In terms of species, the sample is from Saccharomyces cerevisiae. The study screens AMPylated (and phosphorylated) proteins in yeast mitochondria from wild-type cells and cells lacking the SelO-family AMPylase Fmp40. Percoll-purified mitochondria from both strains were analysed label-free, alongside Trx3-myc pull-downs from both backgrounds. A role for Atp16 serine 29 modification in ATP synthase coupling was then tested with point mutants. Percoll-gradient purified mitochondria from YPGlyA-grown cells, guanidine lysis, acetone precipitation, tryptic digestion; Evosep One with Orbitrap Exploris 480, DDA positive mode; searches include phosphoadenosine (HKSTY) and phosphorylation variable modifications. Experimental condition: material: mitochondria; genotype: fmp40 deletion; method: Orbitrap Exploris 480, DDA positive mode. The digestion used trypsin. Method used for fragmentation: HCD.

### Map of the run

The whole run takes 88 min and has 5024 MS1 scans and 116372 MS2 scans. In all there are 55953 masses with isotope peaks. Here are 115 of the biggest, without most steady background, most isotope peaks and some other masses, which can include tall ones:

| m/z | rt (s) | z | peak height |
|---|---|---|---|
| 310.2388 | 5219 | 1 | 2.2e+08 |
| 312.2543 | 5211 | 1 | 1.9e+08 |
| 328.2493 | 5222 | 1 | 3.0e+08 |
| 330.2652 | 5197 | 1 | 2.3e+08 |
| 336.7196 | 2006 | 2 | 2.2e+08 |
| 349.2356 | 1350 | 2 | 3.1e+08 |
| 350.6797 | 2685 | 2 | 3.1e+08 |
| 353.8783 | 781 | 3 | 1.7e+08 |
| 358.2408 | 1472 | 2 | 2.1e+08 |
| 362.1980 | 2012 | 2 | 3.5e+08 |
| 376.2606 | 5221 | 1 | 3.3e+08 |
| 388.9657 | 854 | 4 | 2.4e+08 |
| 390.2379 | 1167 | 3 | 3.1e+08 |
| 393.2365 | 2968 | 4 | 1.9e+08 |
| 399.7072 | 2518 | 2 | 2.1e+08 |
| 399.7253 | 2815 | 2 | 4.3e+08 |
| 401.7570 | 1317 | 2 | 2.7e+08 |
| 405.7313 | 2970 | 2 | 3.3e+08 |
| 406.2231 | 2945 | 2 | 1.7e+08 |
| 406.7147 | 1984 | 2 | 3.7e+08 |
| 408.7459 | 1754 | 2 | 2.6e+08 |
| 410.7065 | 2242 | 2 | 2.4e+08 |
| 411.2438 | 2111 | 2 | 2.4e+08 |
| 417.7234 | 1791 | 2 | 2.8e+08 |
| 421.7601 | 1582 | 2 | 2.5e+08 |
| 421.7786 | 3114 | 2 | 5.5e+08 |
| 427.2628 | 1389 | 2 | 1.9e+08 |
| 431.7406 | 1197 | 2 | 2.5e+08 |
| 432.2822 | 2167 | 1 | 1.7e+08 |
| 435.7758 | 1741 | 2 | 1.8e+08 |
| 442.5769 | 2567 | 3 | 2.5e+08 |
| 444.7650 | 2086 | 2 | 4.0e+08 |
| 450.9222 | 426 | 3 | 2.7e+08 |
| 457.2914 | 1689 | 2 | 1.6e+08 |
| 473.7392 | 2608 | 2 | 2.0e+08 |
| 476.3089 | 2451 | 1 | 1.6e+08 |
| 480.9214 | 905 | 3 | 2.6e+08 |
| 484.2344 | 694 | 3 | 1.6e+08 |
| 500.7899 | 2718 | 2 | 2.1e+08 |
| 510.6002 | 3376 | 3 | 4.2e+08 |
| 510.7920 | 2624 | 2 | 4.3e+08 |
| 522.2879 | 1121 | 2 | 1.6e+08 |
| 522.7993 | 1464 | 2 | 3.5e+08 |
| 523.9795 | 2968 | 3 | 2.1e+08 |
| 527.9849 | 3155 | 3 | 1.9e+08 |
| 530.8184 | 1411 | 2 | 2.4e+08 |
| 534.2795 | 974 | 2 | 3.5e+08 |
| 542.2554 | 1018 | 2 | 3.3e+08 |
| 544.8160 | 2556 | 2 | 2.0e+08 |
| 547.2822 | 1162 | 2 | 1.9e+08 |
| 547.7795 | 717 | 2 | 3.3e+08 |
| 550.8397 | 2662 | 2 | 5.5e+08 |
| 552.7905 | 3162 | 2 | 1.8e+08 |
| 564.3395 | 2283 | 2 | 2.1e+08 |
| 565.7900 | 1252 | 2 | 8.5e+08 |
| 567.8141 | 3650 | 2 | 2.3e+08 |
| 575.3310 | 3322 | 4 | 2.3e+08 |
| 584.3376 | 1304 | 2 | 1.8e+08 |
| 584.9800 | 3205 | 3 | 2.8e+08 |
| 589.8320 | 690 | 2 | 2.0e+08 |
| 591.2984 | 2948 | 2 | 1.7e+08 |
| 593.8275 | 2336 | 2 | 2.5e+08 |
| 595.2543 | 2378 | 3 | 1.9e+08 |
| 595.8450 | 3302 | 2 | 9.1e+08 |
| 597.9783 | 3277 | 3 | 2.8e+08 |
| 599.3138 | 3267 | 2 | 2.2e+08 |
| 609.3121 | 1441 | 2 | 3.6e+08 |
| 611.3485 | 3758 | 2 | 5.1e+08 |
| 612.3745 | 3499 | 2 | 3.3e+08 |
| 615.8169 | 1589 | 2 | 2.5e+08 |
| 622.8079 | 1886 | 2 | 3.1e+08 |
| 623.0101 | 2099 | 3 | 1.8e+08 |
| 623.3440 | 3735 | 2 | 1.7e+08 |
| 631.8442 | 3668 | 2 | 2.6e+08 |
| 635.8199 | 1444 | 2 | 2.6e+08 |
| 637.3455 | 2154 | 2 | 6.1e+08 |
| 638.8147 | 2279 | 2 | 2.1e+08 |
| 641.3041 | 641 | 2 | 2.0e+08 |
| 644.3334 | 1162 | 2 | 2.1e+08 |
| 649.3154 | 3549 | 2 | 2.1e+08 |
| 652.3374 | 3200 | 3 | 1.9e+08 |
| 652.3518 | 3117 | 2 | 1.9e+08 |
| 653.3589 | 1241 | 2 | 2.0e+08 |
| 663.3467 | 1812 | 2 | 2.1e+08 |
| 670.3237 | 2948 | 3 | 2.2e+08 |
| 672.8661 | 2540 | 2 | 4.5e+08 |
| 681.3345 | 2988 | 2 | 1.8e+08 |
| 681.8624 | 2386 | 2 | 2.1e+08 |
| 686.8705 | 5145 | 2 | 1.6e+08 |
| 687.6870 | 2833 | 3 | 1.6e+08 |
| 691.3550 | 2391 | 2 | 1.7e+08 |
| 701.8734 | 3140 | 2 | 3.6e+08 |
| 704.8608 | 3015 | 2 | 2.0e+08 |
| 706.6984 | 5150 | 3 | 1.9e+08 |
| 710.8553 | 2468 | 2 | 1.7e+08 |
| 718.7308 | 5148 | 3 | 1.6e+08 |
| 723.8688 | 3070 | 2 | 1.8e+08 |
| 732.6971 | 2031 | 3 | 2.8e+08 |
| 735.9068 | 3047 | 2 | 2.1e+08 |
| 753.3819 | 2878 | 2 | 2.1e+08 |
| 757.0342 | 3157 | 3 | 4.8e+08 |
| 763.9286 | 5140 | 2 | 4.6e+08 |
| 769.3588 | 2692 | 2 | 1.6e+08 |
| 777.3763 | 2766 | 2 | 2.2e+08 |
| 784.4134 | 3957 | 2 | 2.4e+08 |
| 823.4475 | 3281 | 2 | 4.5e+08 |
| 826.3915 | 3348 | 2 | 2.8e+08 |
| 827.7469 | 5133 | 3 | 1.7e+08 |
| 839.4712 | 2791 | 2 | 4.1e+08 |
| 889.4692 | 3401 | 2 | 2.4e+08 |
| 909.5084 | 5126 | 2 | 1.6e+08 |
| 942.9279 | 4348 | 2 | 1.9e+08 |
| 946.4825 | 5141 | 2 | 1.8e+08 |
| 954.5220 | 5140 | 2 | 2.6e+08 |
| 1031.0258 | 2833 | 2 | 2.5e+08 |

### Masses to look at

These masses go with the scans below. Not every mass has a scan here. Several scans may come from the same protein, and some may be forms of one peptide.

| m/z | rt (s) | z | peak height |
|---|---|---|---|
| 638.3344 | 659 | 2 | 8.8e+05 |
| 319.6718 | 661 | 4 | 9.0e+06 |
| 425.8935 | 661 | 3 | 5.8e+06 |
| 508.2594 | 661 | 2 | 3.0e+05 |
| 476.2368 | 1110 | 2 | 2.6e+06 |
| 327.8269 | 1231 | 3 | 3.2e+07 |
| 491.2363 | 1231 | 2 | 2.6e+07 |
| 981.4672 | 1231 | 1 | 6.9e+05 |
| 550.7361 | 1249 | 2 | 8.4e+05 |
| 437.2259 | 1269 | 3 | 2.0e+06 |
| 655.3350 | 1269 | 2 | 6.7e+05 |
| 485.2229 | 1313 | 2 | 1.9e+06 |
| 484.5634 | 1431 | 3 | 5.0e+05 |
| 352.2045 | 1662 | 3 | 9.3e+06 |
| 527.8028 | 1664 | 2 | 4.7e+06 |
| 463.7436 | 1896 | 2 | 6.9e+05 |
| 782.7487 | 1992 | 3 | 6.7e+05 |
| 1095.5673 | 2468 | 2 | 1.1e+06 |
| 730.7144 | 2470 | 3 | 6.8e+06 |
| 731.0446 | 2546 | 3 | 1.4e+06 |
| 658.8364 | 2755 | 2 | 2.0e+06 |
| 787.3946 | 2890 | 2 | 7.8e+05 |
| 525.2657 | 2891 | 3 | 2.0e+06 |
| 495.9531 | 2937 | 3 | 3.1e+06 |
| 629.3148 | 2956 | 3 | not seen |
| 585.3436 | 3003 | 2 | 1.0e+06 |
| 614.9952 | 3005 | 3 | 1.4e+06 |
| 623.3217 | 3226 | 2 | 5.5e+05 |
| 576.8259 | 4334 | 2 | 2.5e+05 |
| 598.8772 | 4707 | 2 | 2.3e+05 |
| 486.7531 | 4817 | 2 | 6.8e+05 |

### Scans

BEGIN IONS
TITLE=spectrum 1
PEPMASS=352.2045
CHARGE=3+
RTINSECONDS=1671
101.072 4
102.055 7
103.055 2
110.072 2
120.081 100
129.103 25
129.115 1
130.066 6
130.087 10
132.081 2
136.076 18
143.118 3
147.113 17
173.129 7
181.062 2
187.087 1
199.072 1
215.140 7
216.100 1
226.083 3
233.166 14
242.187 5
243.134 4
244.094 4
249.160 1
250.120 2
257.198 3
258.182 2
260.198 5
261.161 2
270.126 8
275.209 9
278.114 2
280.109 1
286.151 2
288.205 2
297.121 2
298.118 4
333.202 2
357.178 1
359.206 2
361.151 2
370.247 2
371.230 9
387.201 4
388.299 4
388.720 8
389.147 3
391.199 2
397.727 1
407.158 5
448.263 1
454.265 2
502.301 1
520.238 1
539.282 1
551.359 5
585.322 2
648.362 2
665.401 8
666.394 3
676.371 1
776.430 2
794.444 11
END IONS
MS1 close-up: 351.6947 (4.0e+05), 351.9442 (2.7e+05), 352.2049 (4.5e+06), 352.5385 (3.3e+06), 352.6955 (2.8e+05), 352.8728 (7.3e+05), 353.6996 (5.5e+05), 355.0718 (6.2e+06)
Annotation:
102.055  imm(E)
120.081  imm(F)
129.103  y1-H2O
130.087  y1-NH3
136.076  imm(Y)
147.113  y1
215.140  int IE-CO
216.100  int EN-CO
226.083  int EN-H2O
233.166  a2
242.187  int LK
243.134  int IE
244.094  int EN
250.120  int NY-CO
257.198  y2-H2O
258.182  y2-NH3
261.161  b2
275.209  y2
278.114  int NY
333.202  y5 2+
357.178  int IEN
388.720  y6-H2O 2+
389.147  int ENY-H2O
391.199  int NYL
397.727  y6 2+
407.158  int ENY
454.265  y7 2+
520.238  int IENY
551.359  y4
665.401  y5
776.430  y6-H2O
794.444  y6
Proposed peptide: FIENYLKK, 0.99
From: ATP synthase subunit K, mitochondrial (ATP19, P81451)

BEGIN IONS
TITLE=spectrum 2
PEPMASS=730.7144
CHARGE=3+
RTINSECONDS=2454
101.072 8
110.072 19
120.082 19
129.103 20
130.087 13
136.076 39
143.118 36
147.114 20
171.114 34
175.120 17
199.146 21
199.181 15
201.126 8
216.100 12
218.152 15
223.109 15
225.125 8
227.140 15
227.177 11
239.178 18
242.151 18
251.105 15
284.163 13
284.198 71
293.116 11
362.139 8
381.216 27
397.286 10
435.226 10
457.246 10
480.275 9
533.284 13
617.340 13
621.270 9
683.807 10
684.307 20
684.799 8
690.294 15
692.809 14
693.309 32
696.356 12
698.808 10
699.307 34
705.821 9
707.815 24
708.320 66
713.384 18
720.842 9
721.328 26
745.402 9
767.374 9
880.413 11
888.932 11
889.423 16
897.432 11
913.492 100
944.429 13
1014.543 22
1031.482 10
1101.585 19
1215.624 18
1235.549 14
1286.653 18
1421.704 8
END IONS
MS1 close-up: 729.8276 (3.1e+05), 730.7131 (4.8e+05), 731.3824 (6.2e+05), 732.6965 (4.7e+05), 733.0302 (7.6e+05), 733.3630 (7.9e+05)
Annotation:
101.072  imm(Q)
110.072  imm(H)
129.103  y1-H2O
130.087  y1-NH3
136.076  imm(Y)
143.118  a2
147.114  y1
171.114  b2
199.181  int LI-CO
201.126  y2-NH3
216.100  int QS
218.152  y2
223.109  int SY-CO
227.177  int LI
242.151  int LQ
251.105  int SY
284.198  b3
293.116  int YE
381.216  y3
397.286  b4
457.246  y8 2+
480.275  y4
533.284  int PAQHV
617.340  y5
745.402  y6
888.932  y16-NH3 2+
897.432  y16 2+
913.492  y8
1014.543  y9
1101.585  y10
1215.624  y11
1286.653  y12
Proposed peptide: GLILQSYEANSTPAQHVYAK, 0.99
From: NAD-dependent malic enzyme, mitochondrial (MAE1, P36013)

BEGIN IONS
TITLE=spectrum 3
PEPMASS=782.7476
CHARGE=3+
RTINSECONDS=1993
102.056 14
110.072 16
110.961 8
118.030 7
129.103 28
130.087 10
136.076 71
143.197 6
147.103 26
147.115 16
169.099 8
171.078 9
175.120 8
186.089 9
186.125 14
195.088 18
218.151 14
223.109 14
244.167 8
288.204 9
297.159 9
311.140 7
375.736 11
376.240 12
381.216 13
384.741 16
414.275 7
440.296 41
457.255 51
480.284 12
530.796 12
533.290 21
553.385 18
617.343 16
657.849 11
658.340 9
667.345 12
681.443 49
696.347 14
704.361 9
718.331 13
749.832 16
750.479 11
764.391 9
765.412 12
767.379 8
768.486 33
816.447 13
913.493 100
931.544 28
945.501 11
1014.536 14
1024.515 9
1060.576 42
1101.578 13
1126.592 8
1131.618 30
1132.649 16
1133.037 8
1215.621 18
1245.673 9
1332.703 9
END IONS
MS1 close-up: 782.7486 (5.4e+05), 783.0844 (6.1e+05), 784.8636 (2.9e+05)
Relative to scan 2, this peptide measures about 156.10 Da heavier. Shared peaks include scan 2's y3, y4, y5, y8, y8 2+, y9, y10 and y11. Shifted by that mass: scan 2's b3 to 440.296 (b4 here), b4 to 553.385 (b5 here).
Annotation:
102.056  imm(E)
110.072  imm(H)
129.103  y1-H2O
130.087  y1-NH3
136.076  imm(Y)
147.115  y1
169.099  int PA
186.089  int AN
218.151  y2
297.159  int PAQ
375.736  b7-H2O 2+
381.216  y3
384.741  b7 2+
440.296  b4
457.255  y8 2+
480.284  y4
530.796  b9 2+
533.290  int PAQHV
553.385  b5
617.343  y5
657.849  b12-H2O 2+
658.340  b12-NH3 2+
681.443  b6
696.347  int PAQHVY
750.479  b7-H2O
768.486  b7
816.447  y7
913.493  y8
931.544  b8
1014.536  y9
1060.576  b9
1101.578  y10
1131.618  b10
1215.621  y11
1245.673  b11
1332.703  b12
Proposed peptide: RGLILQSYEANSTPAQHVYAK, 0.99
From: NAD-dependent malic enzyme, mitochondrial (MAE1, P36013)

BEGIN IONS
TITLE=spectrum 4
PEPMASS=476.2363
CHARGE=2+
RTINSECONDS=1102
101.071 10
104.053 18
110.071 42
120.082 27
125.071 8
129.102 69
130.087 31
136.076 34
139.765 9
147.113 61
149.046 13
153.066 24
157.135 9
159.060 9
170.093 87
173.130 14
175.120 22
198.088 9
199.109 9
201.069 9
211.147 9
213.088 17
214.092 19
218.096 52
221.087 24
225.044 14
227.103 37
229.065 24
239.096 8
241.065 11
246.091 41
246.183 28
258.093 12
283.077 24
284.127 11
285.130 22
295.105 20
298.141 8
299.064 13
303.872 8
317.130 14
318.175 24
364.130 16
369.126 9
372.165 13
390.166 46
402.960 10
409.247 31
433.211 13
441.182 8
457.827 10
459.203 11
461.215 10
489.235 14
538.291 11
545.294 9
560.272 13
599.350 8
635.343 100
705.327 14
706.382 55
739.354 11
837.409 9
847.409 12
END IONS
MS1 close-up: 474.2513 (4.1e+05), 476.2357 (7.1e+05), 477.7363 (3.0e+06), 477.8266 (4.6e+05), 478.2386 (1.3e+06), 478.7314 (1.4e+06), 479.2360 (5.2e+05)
Annotation:
104.053  imm(M)
129.102  y1-H2O
130.087  y1-NH3
136.076  imm(Y)
147.113  y1
218.096  a2
229.065  b2-NH3
246.091  b2
246.183  y2
298.141  int APE
317.130  b3
318.175  y5 2+
390.166  int PEY
409.247  y3
489.235  int PEYV
538.291  y4
635.343  y5
706.382  y6
Proposed peptide: NMAPEYVK, 0.99
From: Protein disulfide-isomerase (PDI1, P17967)

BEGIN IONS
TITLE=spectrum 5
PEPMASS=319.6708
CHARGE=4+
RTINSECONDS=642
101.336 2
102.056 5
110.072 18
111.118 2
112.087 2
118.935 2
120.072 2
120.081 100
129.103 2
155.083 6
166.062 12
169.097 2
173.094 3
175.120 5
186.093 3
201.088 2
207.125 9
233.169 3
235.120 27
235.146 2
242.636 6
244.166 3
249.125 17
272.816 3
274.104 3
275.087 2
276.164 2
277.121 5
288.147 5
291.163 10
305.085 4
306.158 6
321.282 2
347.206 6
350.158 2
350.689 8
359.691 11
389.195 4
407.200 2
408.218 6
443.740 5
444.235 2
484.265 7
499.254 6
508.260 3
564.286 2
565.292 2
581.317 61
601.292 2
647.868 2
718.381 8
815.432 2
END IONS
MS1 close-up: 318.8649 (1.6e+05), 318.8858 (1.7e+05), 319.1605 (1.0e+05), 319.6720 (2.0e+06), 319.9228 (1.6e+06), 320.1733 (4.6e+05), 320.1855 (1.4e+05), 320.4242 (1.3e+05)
Annotation:
102.056  imm(E)
110.072  imm(H)
112.087  imm(R-NH3)
120.081  imm(F)
155.083  int AT-H2O
169.097  int AP
173.094  int AT
175.120  y1
201.088  int EA
207.125  int PH-CO
233.169  a2
235.120  int PH
242.636  y4 2+
249.125  int FE-CO
276.164  y2
277.121  int FE
291.163  y5 2+
306.158  int APH
347.206  y3
350.689  y6-H2O 2+
359.691  y6 2+
408.218  y7 2+
443.740  y8 2+
484.265  y4
499.254  y9-H2O 2+
508.260  y9 2+
564.286  y5-NH3
581.317  y5
718.381  y6
815.432  y7
Proposed peptide: IFEAPHPHATR, 0.99
From: NAD-dependent malic enzyme, mitochondrial (MAE1, P36013)

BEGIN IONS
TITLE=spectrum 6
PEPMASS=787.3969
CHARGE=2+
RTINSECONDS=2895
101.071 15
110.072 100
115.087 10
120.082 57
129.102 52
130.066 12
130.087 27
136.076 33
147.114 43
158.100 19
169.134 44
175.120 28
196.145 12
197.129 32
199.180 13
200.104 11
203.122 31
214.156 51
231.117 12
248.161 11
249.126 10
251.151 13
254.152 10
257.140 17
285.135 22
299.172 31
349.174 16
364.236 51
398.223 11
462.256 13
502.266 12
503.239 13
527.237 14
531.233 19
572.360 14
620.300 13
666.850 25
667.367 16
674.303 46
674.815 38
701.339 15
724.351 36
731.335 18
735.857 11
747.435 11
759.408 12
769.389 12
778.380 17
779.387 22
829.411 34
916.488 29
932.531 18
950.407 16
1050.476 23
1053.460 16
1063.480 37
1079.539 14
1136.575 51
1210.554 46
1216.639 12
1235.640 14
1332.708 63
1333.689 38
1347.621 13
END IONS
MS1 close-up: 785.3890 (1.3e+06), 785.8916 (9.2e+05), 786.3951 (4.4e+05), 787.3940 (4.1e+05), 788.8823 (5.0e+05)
Annotation:
110.072  imm(H)
120.082  imm(F)
129.102  y1-H2O
130.087  y1-NH3
147.114  y1
199.180  a2
349.174  y3
364.236  b3
398.223  int LHF
462.256  y4
674.303  y11 2+
778.380  parent-H2O 2+
950.407  y8
1063.480  y9
1210.554  y10
1347.621  y11
Proposed peptide: ILHFLEEDDISDK, 0.99
From: Glutaredoxin-like protein YDR286C (YDR286C, Q05530)

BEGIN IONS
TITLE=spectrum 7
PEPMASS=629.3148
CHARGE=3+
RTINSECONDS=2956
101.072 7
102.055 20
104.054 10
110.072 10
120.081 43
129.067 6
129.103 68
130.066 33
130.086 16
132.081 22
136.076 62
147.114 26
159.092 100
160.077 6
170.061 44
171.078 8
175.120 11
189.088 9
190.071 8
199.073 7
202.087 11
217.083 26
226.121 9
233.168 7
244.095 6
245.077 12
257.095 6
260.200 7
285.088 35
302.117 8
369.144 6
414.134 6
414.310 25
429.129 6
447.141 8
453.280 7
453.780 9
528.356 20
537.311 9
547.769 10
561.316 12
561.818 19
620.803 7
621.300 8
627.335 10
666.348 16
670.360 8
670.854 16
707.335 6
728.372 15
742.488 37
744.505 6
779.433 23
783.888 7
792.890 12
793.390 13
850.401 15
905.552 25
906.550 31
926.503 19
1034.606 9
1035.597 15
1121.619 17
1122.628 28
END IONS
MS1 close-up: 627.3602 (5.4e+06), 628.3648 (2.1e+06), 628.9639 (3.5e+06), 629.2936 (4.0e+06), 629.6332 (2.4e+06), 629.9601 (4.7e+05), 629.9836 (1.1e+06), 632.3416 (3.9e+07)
Annotation:
102.055  imm(E)
120.081  imm(F)
129.103  y1-H2O
130.086  y1-NH3
136.076  imm(Y)
147.114  y1
189.088  a2
199.073  b2-H2O
217.083  b2
260.200  y2
537.311  y4
666.348  y5
779.433  y6
926.503  y7
Proposed peptide: TDNKDEEKFIENYLK, 0.99
From: ATP synthase subunit K, mitochondrial (ATP19, P81451)

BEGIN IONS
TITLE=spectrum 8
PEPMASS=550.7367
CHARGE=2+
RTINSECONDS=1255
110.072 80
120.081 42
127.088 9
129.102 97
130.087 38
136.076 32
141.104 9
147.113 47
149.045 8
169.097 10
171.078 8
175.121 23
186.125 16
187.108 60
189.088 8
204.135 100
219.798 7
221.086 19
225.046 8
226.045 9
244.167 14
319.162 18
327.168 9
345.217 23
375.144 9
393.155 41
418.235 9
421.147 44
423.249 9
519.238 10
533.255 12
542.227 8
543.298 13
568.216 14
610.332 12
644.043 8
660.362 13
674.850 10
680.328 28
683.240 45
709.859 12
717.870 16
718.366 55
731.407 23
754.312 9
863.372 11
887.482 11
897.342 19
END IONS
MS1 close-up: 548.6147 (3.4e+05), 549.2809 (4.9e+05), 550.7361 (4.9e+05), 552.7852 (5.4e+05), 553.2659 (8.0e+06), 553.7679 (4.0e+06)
Annotation:
110.072  imm(H)
120.081  imm(F)
129.102  y1-H2O
130.087  y1-NH3
147.113  y1
186.125  y2-H2O
187.108  y2-NH3
204.135  y2
319.162  y3
393.155  a4
418.235  y4
421.147  b4
533.255  y5
542.227  parent-NH3 2+
568.216  b5
680.328  y6
683.240  b6
897.342  b8
Proposed peptide: EN(-17.03)GHFDVDGK, 0.70
From: Protein disulfide-isomerase (PDI1, P17967), if the peptide is right

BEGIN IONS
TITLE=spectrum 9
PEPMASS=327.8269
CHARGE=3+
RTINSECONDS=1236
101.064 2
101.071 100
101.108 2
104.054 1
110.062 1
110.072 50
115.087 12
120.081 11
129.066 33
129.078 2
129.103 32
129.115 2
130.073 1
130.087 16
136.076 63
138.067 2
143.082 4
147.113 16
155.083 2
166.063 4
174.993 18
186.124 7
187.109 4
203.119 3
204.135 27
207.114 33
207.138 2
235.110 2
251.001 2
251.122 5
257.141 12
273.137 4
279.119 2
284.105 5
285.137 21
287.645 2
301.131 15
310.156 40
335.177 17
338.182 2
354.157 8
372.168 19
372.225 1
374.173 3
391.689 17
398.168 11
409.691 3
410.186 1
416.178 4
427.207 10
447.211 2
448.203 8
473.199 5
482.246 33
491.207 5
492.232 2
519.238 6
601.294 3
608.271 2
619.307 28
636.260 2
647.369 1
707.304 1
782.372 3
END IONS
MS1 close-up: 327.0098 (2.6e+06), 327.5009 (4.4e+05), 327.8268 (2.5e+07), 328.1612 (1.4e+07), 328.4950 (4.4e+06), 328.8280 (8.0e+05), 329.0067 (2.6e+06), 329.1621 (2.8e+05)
Annotation:
101.071  a2
101.108  imm(K)
104.054  imm(M)
110.072  imm(H)
115.087  int AA-CO
120.081  imm(F)
129.066  b2
129.103  y1-H2O
130.087  y1-NH3
136.076  imm(Y)
143.082  int AA
147.113  y1
186.124  y2-H2O
187.109  y2-NH3
204.135  y2
207.114  int AY-CO
235.110  int AY
251.122  int FM-CO
257.141  int HF-CO
273.137  int YH-CO
279.119  int FM
285.137  int HF
301.131  int YH
310.156  y5 2+
335.177  y3
372.168  int AYH
391.689  y6 2+
416.178  int HFM
427.207  y7 2+
448.203  int YHF
473.199  int HFMG
482.246  y4
519.238  int AYHF
619.307  y5
782.372  y6
Proposed peptide: GAAYHFMGK, 0.99
From: ATP synthase subunit K, mitochondrial (ATP19, P81451)

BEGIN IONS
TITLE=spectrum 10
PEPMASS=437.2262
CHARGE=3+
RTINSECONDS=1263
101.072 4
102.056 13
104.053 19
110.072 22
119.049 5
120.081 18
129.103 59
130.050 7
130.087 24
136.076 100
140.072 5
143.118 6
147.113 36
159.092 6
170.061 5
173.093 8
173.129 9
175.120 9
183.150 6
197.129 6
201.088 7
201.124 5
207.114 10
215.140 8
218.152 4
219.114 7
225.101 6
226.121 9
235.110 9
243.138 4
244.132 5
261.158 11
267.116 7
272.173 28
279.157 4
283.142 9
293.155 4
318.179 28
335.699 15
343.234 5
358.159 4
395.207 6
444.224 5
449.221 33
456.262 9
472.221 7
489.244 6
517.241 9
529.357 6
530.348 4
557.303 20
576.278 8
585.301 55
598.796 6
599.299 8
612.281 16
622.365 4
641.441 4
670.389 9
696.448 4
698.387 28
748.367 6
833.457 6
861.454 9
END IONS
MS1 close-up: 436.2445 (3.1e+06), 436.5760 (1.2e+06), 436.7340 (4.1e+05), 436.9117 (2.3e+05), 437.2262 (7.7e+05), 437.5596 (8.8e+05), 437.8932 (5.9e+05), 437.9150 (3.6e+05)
Annotation:
102.056  imm(E)
104.053  imm(M)
129.103  y1-H2O
130.087  y1-NH3
136.076  imm(Y)
147.113  y1
244.132  y2-NH3
261.158  y2
293.155  b5 2+
318.179  y3
449.221  y4
456.262  b4
472.221  int ARDE
585.301  b5
598.796  y10 2+
599.299  y10 2+ M+1
612.281  y5
670.389  a6
698.387  b6
833.457  a7
861.454  b7
Proposed peptide: LARDELYMGNK, 0.99
From: NAD-dependent malic enzyme, mitochondrial (MAE1, P36013)

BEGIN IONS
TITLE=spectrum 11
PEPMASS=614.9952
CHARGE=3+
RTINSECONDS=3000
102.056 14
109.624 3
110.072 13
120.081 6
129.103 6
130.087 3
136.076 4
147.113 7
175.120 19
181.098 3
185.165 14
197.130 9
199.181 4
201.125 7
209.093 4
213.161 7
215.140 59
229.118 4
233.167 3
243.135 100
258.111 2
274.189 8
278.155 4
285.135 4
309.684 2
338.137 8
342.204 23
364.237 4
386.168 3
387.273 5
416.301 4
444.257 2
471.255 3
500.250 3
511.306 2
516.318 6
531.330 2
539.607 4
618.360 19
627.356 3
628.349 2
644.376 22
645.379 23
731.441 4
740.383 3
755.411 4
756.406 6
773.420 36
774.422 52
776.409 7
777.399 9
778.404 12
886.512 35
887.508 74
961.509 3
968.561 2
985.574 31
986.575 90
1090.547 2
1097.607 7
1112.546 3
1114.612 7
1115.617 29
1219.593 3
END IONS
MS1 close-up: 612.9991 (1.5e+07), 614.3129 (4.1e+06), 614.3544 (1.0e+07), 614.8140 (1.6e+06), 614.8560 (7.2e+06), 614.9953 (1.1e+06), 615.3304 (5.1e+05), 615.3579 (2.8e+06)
Against scan 6, the neutral mass is about 269.18 Da heavier. Recurring here: that scan's b3. Moved by the same mass: that scan's y1 to 416.301 (y3 here), y3 to 618.360 (y5 here), y4 to 731.441 (y6 here), y8 to 1219.593 (y10 here).
Annotation:
102.056  imm(E)
110.072  imm(H)
120.081  imm(F)
175.120  y1
199.181  a2
309.684  y5 2+
364.237  b3
416.301  y3
511.306  b4
531.330  y4
539.607  y13 3+
618.360  y5
731.441  y6
740.383  y12 2+
778.404  b13 2+
961.509  y8
1090.547  y9
1112.546  b9
1219.593  y10
Proposed peptide: ILHFLEEDDISDKIR, 0.90
From: Glutaredoxin-like protein YDR286C (YDR286C, Q05530)

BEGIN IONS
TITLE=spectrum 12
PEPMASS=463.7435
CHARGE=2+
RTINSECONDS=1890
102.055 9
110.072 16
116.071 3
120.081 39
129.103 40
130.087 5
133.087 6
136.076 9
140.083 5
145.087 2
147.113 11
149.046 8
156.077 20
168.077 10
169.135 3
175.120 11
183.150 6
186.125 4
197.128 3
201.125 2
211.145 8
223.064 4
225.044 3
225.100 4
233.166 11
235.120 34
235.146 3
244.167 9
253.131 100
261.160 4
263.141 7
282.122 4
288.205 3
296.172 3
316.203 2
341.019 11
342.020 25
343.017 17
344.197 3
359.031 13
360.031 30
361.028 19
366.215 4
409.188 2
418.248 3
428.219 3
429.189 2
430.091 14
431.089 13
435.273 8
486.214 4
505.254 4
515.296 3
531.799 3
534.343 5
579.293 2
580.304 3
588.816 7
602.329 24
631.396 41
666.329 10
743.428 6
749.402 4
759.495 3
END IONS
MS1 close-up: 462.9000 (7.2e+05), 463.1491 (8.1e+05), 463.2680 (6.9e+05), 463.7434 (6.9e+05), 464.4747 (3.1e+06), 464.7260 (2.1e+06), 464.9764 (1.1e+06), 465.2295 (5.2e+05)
Annotation:
120.081  imm(F)
175.120  y1
233.166  a2
253.131  y4-NH3 2+
261.160  b2
409.188  y3
515.296  y5-CH4SO
579.293  y5
602.329  y6-CH4SO
666.329  y6
749.402  y7-CH4SO
Proposed peptide: LFSGLSM(+15.99)R, 0.25
From: Mitochondrial glycine transporter (HEM25, Q07534) (or a close relative), if the peptide is right

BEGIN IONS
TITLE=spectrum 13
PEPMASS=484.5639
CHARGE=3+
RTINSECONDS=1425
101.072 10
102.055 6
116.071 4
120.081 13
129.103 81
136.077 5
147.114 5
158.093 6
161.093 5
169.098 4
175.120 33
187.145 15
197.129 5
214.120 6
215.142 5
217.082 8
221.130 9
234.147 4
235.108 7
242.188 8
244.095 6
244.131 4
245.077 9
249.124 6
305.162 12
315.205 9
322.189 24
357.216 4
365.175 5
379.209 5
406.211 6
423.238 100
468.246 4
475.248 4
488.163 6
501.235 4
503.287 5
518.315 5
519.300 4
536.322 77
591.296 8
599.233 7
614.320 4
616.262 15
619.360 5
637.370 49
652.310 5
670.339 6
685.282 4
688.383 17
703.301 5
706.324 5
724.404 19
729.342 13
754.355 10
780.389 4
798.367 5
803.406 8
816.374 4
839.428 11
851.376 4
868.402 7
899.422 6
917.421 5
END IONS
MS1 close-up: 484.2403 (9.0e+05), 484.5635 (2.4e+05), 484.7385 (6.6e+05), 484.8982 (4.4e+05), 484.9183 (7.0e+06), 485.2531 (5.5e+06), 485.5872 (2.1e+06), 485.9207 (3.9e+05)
Annotation:
102.055  a1
129.103  y1-H2O
147.114  y1
161.093  y3 2+
234.147  y2
501.235  b5
614.320  b6
729.342  b7
798.367  b8-H2O
816.374  b8
Proposed peptide: EGNISIN(+0.98)SGSGNSSK, 0.25; else EGNISINSGSGNSSK via the M+1 peak, 0.05
From: Ras-related protein SEC4 (SEC4, P07560), if the peptide is right

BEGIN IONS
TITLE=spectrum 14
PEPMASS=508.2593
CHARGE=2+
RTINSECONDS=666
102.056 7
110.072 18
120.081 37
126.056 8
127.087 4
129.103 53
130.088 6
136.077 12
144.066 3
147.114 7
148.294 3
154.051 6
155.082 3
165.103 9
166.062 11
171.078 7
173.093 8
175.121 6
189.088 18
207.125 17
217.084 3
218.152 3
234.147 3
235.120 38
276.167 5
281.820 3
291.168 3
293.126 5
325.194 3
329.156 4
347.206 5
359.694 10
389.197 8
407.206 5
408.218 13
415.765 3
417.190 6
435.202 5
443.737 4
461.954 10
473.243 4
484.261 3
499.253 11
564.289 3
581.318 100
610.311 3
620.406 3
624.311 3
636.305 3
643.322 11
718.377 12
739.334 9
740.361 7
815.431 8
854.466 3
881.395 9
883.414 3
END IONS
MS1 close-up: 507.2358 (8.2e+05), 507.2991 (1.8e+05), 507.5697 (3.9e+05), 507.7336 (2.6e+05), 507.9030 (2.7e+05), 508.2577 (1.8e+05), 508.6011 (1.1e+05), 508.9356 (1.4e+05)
Against scan 5, this peptide measures about 260.15 Da lighter. The two peak together, so the shorter may have broken off the longer in the ion source. Shared peaks include scan 5's y4, y5, y5 2+, y6, y6 2+, y7, y7 2+ and y8 2+.
Annotation:
102.056  a1
110.072  imm(H)
173.093  a2
175.121  y1
207.125  int PH-CO
235.120  int PH
276.167  y2
291.168  y5 2+
347.206  y3
359.694  y6 2+
407.206  a4
408.218  y7 2+
417.190  b4-H2O
435.202  b4
443.737  y8 2+
484.261  y4
499.253  parent-H2O 2+
564.289  y5-NH3
581.318  y5
718.377  y6
740.361  b7
815.431  y7
Proposed peptide: EAPHPHATR, 0.99
From: NAD-dependent malic enzyme, mitochondrial (MAE1, P36013)

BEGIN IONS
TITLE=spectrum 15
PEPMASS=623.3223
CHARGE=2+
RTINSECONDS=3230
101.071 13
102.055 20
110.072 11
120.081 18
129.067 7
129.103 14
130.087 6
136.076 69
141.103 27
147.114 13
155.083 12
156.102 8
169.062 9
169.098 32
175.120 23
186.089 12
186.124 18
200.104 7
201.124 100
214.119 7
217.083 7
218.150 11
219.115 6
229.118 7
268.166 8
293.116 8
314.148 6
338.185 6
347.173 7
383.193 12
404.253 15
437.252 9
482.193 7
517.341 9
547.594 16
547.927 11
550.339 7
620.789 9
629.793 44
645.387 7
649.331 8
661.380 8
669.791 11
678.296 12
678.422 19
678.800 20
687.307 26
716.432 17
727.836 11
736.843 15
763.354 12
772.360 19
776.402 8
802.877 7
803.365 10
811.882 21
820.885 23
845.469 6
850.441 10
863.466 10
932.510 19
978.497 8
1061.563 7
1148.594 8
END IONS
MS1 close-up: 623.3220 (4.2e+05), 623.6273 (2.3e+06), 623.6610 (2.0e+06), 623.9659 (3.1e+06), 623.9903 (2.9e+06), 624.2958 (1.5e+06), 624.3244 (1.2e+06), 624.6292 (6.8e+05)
Annotation:
155.083  b2
175.120  y1
268.166  b3
383.193  b4
649.331  y6
863.466  y8
978.497  y9
1148.594  y11
Proposed peptide: PGLDTITNTSAR, 0.70
From: NAD-dependent malic enzyme, mitochondrial (MAE1, P36013), if the peptide is right

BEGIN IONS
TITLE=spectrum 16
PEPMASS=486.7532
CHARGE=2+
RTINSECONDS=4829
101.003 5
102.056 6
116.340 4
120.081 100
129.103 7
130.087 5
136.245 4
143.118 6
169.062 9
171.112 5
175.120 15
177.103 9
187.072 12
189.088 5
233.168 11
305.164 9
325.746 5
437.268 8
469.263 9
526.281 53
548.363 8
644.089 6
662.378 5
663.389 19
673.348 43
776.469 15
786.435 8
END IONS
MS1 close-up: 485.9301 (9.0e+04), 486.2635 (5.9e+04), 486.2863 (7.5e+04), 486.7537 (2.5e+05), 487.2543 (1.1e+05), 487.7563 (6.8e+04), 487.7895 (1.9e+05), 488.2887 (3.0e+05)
Annotation:
102.056  a1
120.081  imm(F)
143.118  int GL-CO
169.062  b2-H2O
171.112  int GL
175.120  y1
187.072  b2
305.164  y2-NH3
469.263  y3
526.281  y4
673.348  y5
786.435  y6
Proposed peptide: EGLFGFFR, 0.99
From: Mitochondrial glycine transporter (HEM25, Q07534) (or a close relative)

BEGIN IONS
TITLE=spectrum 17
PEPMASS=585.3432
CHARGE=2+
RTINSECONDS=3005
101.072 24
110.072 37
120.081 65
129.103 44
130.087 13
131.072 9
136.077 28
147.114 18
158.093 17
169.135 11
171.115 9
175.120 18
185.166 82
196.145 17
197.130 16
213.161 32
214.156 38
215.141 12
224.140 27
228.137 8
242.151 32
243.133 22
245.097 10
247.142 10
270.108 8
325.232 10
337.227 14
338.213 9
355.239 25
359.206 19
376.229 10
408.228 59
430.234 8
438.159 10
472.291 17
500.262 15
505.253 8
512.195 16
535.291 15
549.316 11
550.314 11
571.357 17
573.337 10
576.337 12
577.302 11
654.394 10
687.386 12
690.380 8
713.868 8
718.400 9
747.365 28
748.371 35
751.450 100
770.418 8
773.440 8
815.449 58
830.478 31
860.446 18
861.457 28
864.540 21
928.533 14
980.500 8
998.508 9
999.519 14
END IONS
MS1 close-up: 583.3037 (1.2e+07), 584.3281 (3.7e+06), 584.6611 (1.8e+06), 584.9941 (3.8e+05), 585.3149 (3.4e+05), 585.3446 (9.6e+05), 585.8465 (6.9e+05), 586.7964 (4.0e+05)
Annotation:
101.072  a1
158.093  y1-NH3
175.120  y1
214.156  a2
224.140  b2-H2O
242.151  b2
337.227  b3-H2O
338.213  b3-NH3
355.239  b3
359.206  y3
376.229  y7-CH4SO 2+
408.228  y7 2+
472.291  y4
571.357  y5
576.337  parent-H2O 2+
654.394  y6-CH4SO
718.400  y6
751.450  y7-CH4SO
815.449  y7
864.540  y8-CH4SO
928.533  y8
Proposed peptide: QLLPM(+15.99)VLPSR, 0.99
From: Mitochondrial glycine transporter (HEM25, Q07534) (or a close relative)

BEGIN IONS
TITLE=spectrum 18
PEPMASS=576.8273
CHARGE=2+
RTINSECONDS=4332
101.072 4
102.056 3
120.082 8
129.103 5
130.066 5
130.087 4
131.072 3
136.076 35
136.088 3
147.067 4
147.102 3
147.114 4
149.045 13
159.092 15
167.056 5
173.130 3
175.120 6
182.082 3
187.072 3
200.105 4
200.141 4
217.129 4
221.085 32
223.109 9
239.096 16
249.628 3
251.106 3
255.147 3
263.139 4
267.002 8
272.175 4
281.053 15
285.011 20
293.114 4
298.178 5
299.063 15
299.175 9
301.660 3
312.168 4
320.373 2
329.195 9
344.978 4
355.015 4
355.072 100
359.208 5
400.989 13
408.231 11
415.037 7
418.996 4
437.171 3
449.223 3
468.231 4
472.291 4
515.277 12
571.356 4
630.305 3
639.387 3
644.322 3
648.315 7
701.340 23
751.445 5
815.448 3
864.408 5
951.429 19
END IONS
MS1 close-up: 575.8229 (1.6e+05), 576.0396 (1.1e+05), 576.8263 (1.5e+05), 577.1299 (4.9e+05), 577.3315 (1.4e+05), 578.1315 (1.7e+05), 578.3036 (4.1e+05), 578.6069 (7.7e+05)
Relative to scan 17, this peptide measures about 17.03 Da lighter. The peaks in common include that scan's y1, y3, y4, y5, y7 and y7 2+.
Annotation:
101.072  imm(Q)
175.120  y1
359.208  y3
408.231  y7 2+
472.291  y4
571.356  y5
815.448  y7
Proposed peptide: (-17.03)-QLLPM(+15.99)VLPSR, 0.85
From: Mitochondrial glycine transporter (HEM25, Q07534) (or a close relative)

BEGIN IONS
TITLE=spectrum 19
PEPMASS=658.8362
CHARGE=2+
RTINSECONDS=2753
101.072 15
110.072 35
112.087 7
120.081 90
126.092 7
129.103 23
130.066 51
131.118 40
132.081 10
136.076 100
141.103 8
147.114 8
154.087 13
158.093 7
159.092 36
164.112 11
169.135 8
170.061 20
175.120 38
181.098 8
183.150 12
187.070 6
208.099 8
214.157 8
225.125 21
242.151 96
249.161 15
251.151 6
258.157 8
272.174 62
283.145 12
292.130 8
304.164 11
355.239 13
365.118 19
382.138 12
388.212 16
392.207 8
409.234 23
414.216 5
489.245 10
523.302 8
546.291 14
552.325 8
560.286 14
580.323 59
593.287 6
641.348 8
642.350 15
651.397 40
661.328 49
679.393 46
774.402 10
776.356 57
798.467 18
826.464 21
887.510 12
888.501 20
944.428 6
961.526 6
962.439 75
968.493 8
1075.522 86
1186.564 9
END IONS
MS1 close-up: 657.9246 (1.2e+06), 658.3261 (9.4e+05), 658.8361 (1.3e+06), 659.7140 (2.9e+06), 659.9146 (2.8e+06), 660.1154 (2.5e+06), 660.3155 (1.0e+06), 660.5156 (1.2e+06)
Annotation:
101.072  imm(Q)
112.087  imm(R-NH3)
158.093  y1-NH3
159.092  imm(W)
175.120  y1
214.157  a2
225.125  b2-NH3
242.151  b2
304.164  y2
355.239  b3
414.216  y3-H2O
489.245  y4
523.302  b4-H2O
560.286  y5
593.287  y10-H2O 2+
661.328  y6
776.356  y7
944.428  y8-H2O
962.439  y8
1075.522  y9
1186.564  y10-NH3
Proposed peptide: LQIWDTAGQER, 0.85; else LQLWDTAGQER, 0.10
From: Ras-related protein SEC4 (SEC4, P07560) (or a close relative)

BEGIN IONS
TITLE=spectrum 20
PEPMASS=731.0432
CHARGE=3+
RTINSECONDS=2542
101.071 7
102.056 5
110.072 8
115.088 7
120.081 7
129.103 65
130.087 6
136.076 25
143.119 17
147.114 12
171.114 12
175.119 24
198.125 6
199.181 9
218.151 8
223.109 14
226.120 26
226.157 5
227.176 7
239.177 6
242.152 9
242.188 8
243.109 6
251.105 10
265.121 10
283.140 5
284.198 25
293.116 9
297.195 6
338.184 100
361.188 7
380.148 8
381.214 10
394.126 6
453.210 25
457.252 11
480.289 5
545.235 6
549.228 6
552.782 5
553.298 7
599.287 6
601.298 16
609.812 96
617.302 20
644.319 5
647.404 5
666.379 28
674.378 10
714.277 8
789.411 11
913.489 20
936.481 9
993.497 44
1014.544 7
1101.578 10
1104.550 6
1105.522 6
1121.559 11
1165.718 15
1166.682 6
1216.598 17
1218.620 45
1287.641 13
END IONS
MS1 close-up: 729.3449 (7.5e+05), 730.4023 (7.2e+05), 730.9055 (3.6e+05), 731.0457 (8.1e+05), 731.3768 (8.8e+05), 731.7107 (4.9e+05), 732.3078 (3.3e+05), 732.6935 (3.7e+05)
Against scan 2, this peptide measures about 0.99 Da heavier. Shared peaks include that scan's b3, y1, y2, y3, y8, y8 2+, y9 and y10. Moved by the same mass: that scan's y11 to 1216.598, y12 to 1287.641.
Annotation:
101.071  imm(Q)
102.056  imm(E)
110.072  imm(H)
129.103  y1-H2O
130.087  y1-NH3
136.076  imm(Y)
143.119  a2
147.114  y1
171.114  b2
218.151  y2
284.198  b3
380.148  int SYE
381.214  y3
457.252  y8 2+
480.289  y4
644.319  y12 2+
913.489  y8
1014.544  y9
1101.578  y10
1216.598  y11
1287.641  y12
Proposed peptide: GLILQSYEAN(+0.98)STPAQHVYAK, 0.99
From: NAD-dependent malic enzyme, mitochondrial (MAE1, P36013)

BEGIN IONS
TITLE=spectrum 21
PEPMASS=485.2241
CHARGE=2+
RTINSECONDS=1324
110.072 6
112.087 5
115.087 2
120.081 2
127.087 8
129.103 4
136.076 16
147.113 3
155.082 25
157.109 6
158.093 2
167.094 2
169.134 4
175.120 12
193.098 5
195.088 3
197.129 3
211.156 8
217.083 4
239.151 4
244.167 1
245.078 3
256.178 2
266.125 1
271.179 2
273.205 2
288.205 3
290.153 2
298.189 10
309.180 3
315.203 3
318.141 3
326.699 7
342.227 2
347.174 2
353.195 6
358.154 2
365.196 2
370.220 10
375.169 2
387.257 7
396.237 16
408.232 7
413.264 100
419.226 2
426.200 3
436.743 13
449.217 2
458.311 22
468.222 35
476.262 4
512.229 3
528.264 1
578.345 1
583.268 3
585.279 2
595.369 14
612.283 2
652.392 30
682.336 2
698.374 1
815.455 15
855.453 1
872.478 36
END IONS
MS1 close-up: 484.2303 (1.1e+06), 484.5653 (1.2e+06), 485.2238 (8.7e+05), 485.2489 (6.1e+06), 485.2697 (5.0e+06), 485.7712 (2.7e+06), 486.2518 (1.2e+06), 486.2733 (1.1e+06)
Compared with scan 10, this peptide measures about 340.22 Da lighter. The peaks in common include scan 10's y1, y4 and y5. Moved by the same mass: that scan's b5 to 245.078 (b2 here).
Annotation:
129.103  y1-H2O
136.076  imm(Y)
147.113  y1
217.083  a2
245.078  b2
449.217  y4
612.283  y5
Proposed peptide: DELYMGNK, 0.90
From: NAD-dependent malic enzyme, mitochondrial (MAE1, P36013)

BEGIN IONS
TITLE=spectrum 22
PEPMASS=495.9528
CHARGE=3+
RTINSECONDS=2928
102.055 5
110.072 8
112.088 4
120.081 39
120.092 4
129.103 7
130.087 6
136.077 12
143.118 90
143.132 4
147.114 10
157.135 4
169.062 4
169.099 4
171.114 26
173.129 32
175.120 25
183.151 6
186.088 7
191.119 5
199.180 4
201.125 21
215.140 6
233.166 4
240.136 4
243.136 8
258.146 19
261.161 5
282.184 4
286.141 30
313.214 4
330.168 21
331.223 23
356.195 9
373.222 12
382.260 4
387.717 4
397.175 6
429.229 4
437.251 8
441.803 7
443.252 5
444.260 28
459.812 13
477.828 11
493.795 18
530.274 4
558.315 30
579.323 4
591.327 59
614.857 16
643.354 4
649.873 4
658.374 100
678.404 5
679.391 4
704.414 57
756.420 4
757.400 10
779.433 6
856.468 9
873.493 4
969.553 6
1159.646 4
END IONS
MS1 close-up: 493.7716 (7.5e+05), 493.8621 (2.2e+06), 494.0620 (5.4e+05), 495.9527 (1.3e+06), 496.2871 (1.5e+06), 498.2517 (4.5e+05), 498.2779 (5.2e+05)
Annotation:
102.055  imm(E)
112.088  imm(R-NH3)
143.118  a2
171.114  b2
173.129  int SL-CO
175.120  y1
201.125  int SL
215.140  int IT
240.136  b3-H2O
243.136  int LE
258.146  b3
313.214  y2-H2O
330.168  int SLE
331.223  y2
387.717  y6 2+
437.251  y7 2+
443.252  int SLEI
493.795  y8 2+
530.274  y4-NH3
558.315  y9 2+
614.857  y10 2+
643.354  y5-NH3
658.374  y11 2+
756.420  y6-H2O
757.400  y6-NH3
856.468  y7-NH3
873.493  y7
969.553  y8-NH3
Proposed peptide: AVSLEIVNITDRR, 0.99
From: Glutaredoxin-like protein YDR286C (YDR286C, Q05530)

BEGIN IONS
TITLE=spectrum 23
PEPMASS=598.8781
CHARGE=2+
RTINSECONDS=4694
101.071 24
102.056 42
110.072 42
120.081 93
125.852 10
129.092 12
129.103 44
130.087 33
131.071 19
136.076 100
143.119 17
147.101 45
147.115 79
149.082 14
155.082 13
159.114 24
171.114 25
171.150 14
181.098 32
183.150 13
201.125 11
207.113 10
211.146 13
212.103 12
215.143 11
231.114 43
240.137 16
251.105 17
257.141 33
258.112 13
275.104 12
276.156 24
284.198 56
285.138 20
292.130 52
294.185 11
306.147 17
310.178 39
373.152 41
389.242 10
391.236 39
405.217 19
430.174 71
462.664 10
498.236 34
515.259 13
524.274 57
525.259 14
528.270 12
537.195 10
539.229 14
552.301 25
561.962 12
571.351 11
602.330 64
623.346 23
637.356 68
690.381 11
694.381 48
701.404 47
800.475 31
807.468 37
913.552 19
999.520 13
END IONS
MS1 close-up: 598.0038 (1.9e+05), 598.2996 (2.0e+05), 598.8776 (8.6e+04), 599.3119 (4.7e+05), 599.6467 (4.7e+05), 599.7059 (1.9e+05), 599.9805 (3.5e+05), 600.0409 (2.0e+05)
Annotation:
120.081  imm(F)
129.103  y1-H2O
130.087  y1-NH3
143.119  a2
147.115  y1
171.114  b2
284.198  b3
294.185  y2
391.236  y3
602.330  y5
701.404  y6
800.475  y7
913.552  y8
Proposed peptide: LGLLVVPNPFK, 0.99
From: ATP synthase subunit K, mitochondrial (ATP19, P81451)

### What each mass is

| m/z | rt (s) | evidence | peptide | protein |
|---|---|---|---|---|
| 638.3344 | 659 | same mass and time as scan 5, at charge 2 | IFEAPHPHATR | MAE1 |
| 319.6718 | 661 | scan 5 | IFEAPHPHATR | MAE1 |
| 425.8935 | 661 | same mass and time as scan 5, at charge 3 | IFEAPHPHATR | MAE1 |
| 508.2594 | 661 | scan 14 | EAPHPHATR | MAE1 |
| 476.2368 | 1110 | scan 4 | NMAPEYVK | PDI1 |
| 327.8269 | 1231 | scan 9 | GAAYHFMGK | ATP19 |
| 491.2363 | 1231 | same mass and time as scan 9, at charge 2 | GAAYHFMGK | ATP19 |
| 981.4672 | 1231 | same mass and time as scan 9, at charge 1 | GAAYHFMGK | ATP19 |
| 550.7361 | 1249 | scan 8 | EN(-17.03)GHFDVDGK (uncertain) | PDI1, if the peptide is right |
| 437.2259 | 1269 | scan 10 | LARDELYMGNK | MAE1 |
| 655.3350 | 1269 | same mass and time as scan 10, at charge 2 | LARDELYMGNK | MAE1 |
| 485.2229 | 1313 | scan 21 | DELYMGNK | MAE1 |
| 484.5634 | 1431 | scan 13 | EGNISIN(+0.98)SGSGNSSK (only a guess) | SEC4, if the peptide is right |
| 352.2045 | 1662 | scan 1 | FIENYLKK | ATP19 |
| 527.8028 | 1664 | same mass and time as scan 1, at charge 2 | FIENYLKK | ATP19 |
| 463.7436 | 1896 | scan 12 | LFSGLSM(+15.99)R (only a guess) | HEM25 (or a close relative), if the peptide is right |
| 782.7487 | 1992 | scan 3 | RGLILQSYEANSTPAQHVYAK | MAE1 |
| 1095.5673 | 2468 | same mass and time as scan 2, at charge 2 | GLILQSYEANSTPAQHVYAK | MAE1 |
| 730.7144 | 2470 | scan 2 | GLILQSYEANSTPAQHVYAK | MAE1 |
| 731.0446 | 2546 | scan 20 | GLILQSYEAN(+0.98)STPAQHVYAK | MAE1 |
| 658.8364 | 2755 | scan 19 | LQIWDTAGQER | SEC4 (or a close relative) |
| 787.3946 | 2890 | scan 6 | ILHFLEEDDISDK | YDR286C |
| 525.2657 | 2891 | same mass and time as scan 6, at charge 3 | ILHFLEEDDISDK | YDR286C |
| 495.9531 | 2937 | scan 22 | AVSLEIVNITDRR | YDR286C |
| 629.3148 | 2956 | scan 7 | TDNKDEEKFIENYLK | ATP19 |
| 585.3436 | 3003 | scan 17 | QLLPM(+15.99)VLPSR | HEM25 (or a close relative) |
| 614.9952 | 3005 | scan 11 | ILHFLEEDDISDKIR | YDR286C |
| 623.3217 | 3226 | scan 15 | PGLDTITNTSAR (uncertain) | MAE1, if the peptide is right |
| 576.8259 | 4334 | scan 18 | (-17.03)-QLLPM(+15.99)VLPSR | HEM25 (or a close relative) |
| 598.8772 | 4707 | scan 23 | LGLLVVPNPFK | ATP19 |
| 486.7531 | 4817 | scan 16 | EGLFGFFR | HEM25 (or a close relative) |

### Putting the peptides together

- Scans 1, 7, 9 and 23: 4 peptides of ATP synthase subunit K, mitochondrial (ATP19, P81451). These scans cover residues 2-10, 25-35 and 46-61 of its 68 residues.
- Scans 2, 3, 5, 10, 14, 20 and 21: 6 peptides of NAD-dependent malic enzyme, mitochondrial (MAE1, P36013). These scans cover residues 77-87, 288-298 and 422-442 of its 669 residues. Scan 15 may belong here too.
- Scans 6, 11 and 22: 3 peptides of Glutaredoxin-like protein YDR286C (YDR286C, Q05530). These scans cover residues 54-66 and 95-109 of its 114 residues.
- Scans 16, 17 and 18: 2 peptides of Mitochondrial glycine transporter (HEM25, Q07534). These scans cover residues 166-173 and 198-207 of its 307 residues. Each could also come from a close relative. Scan 12 may belong here too.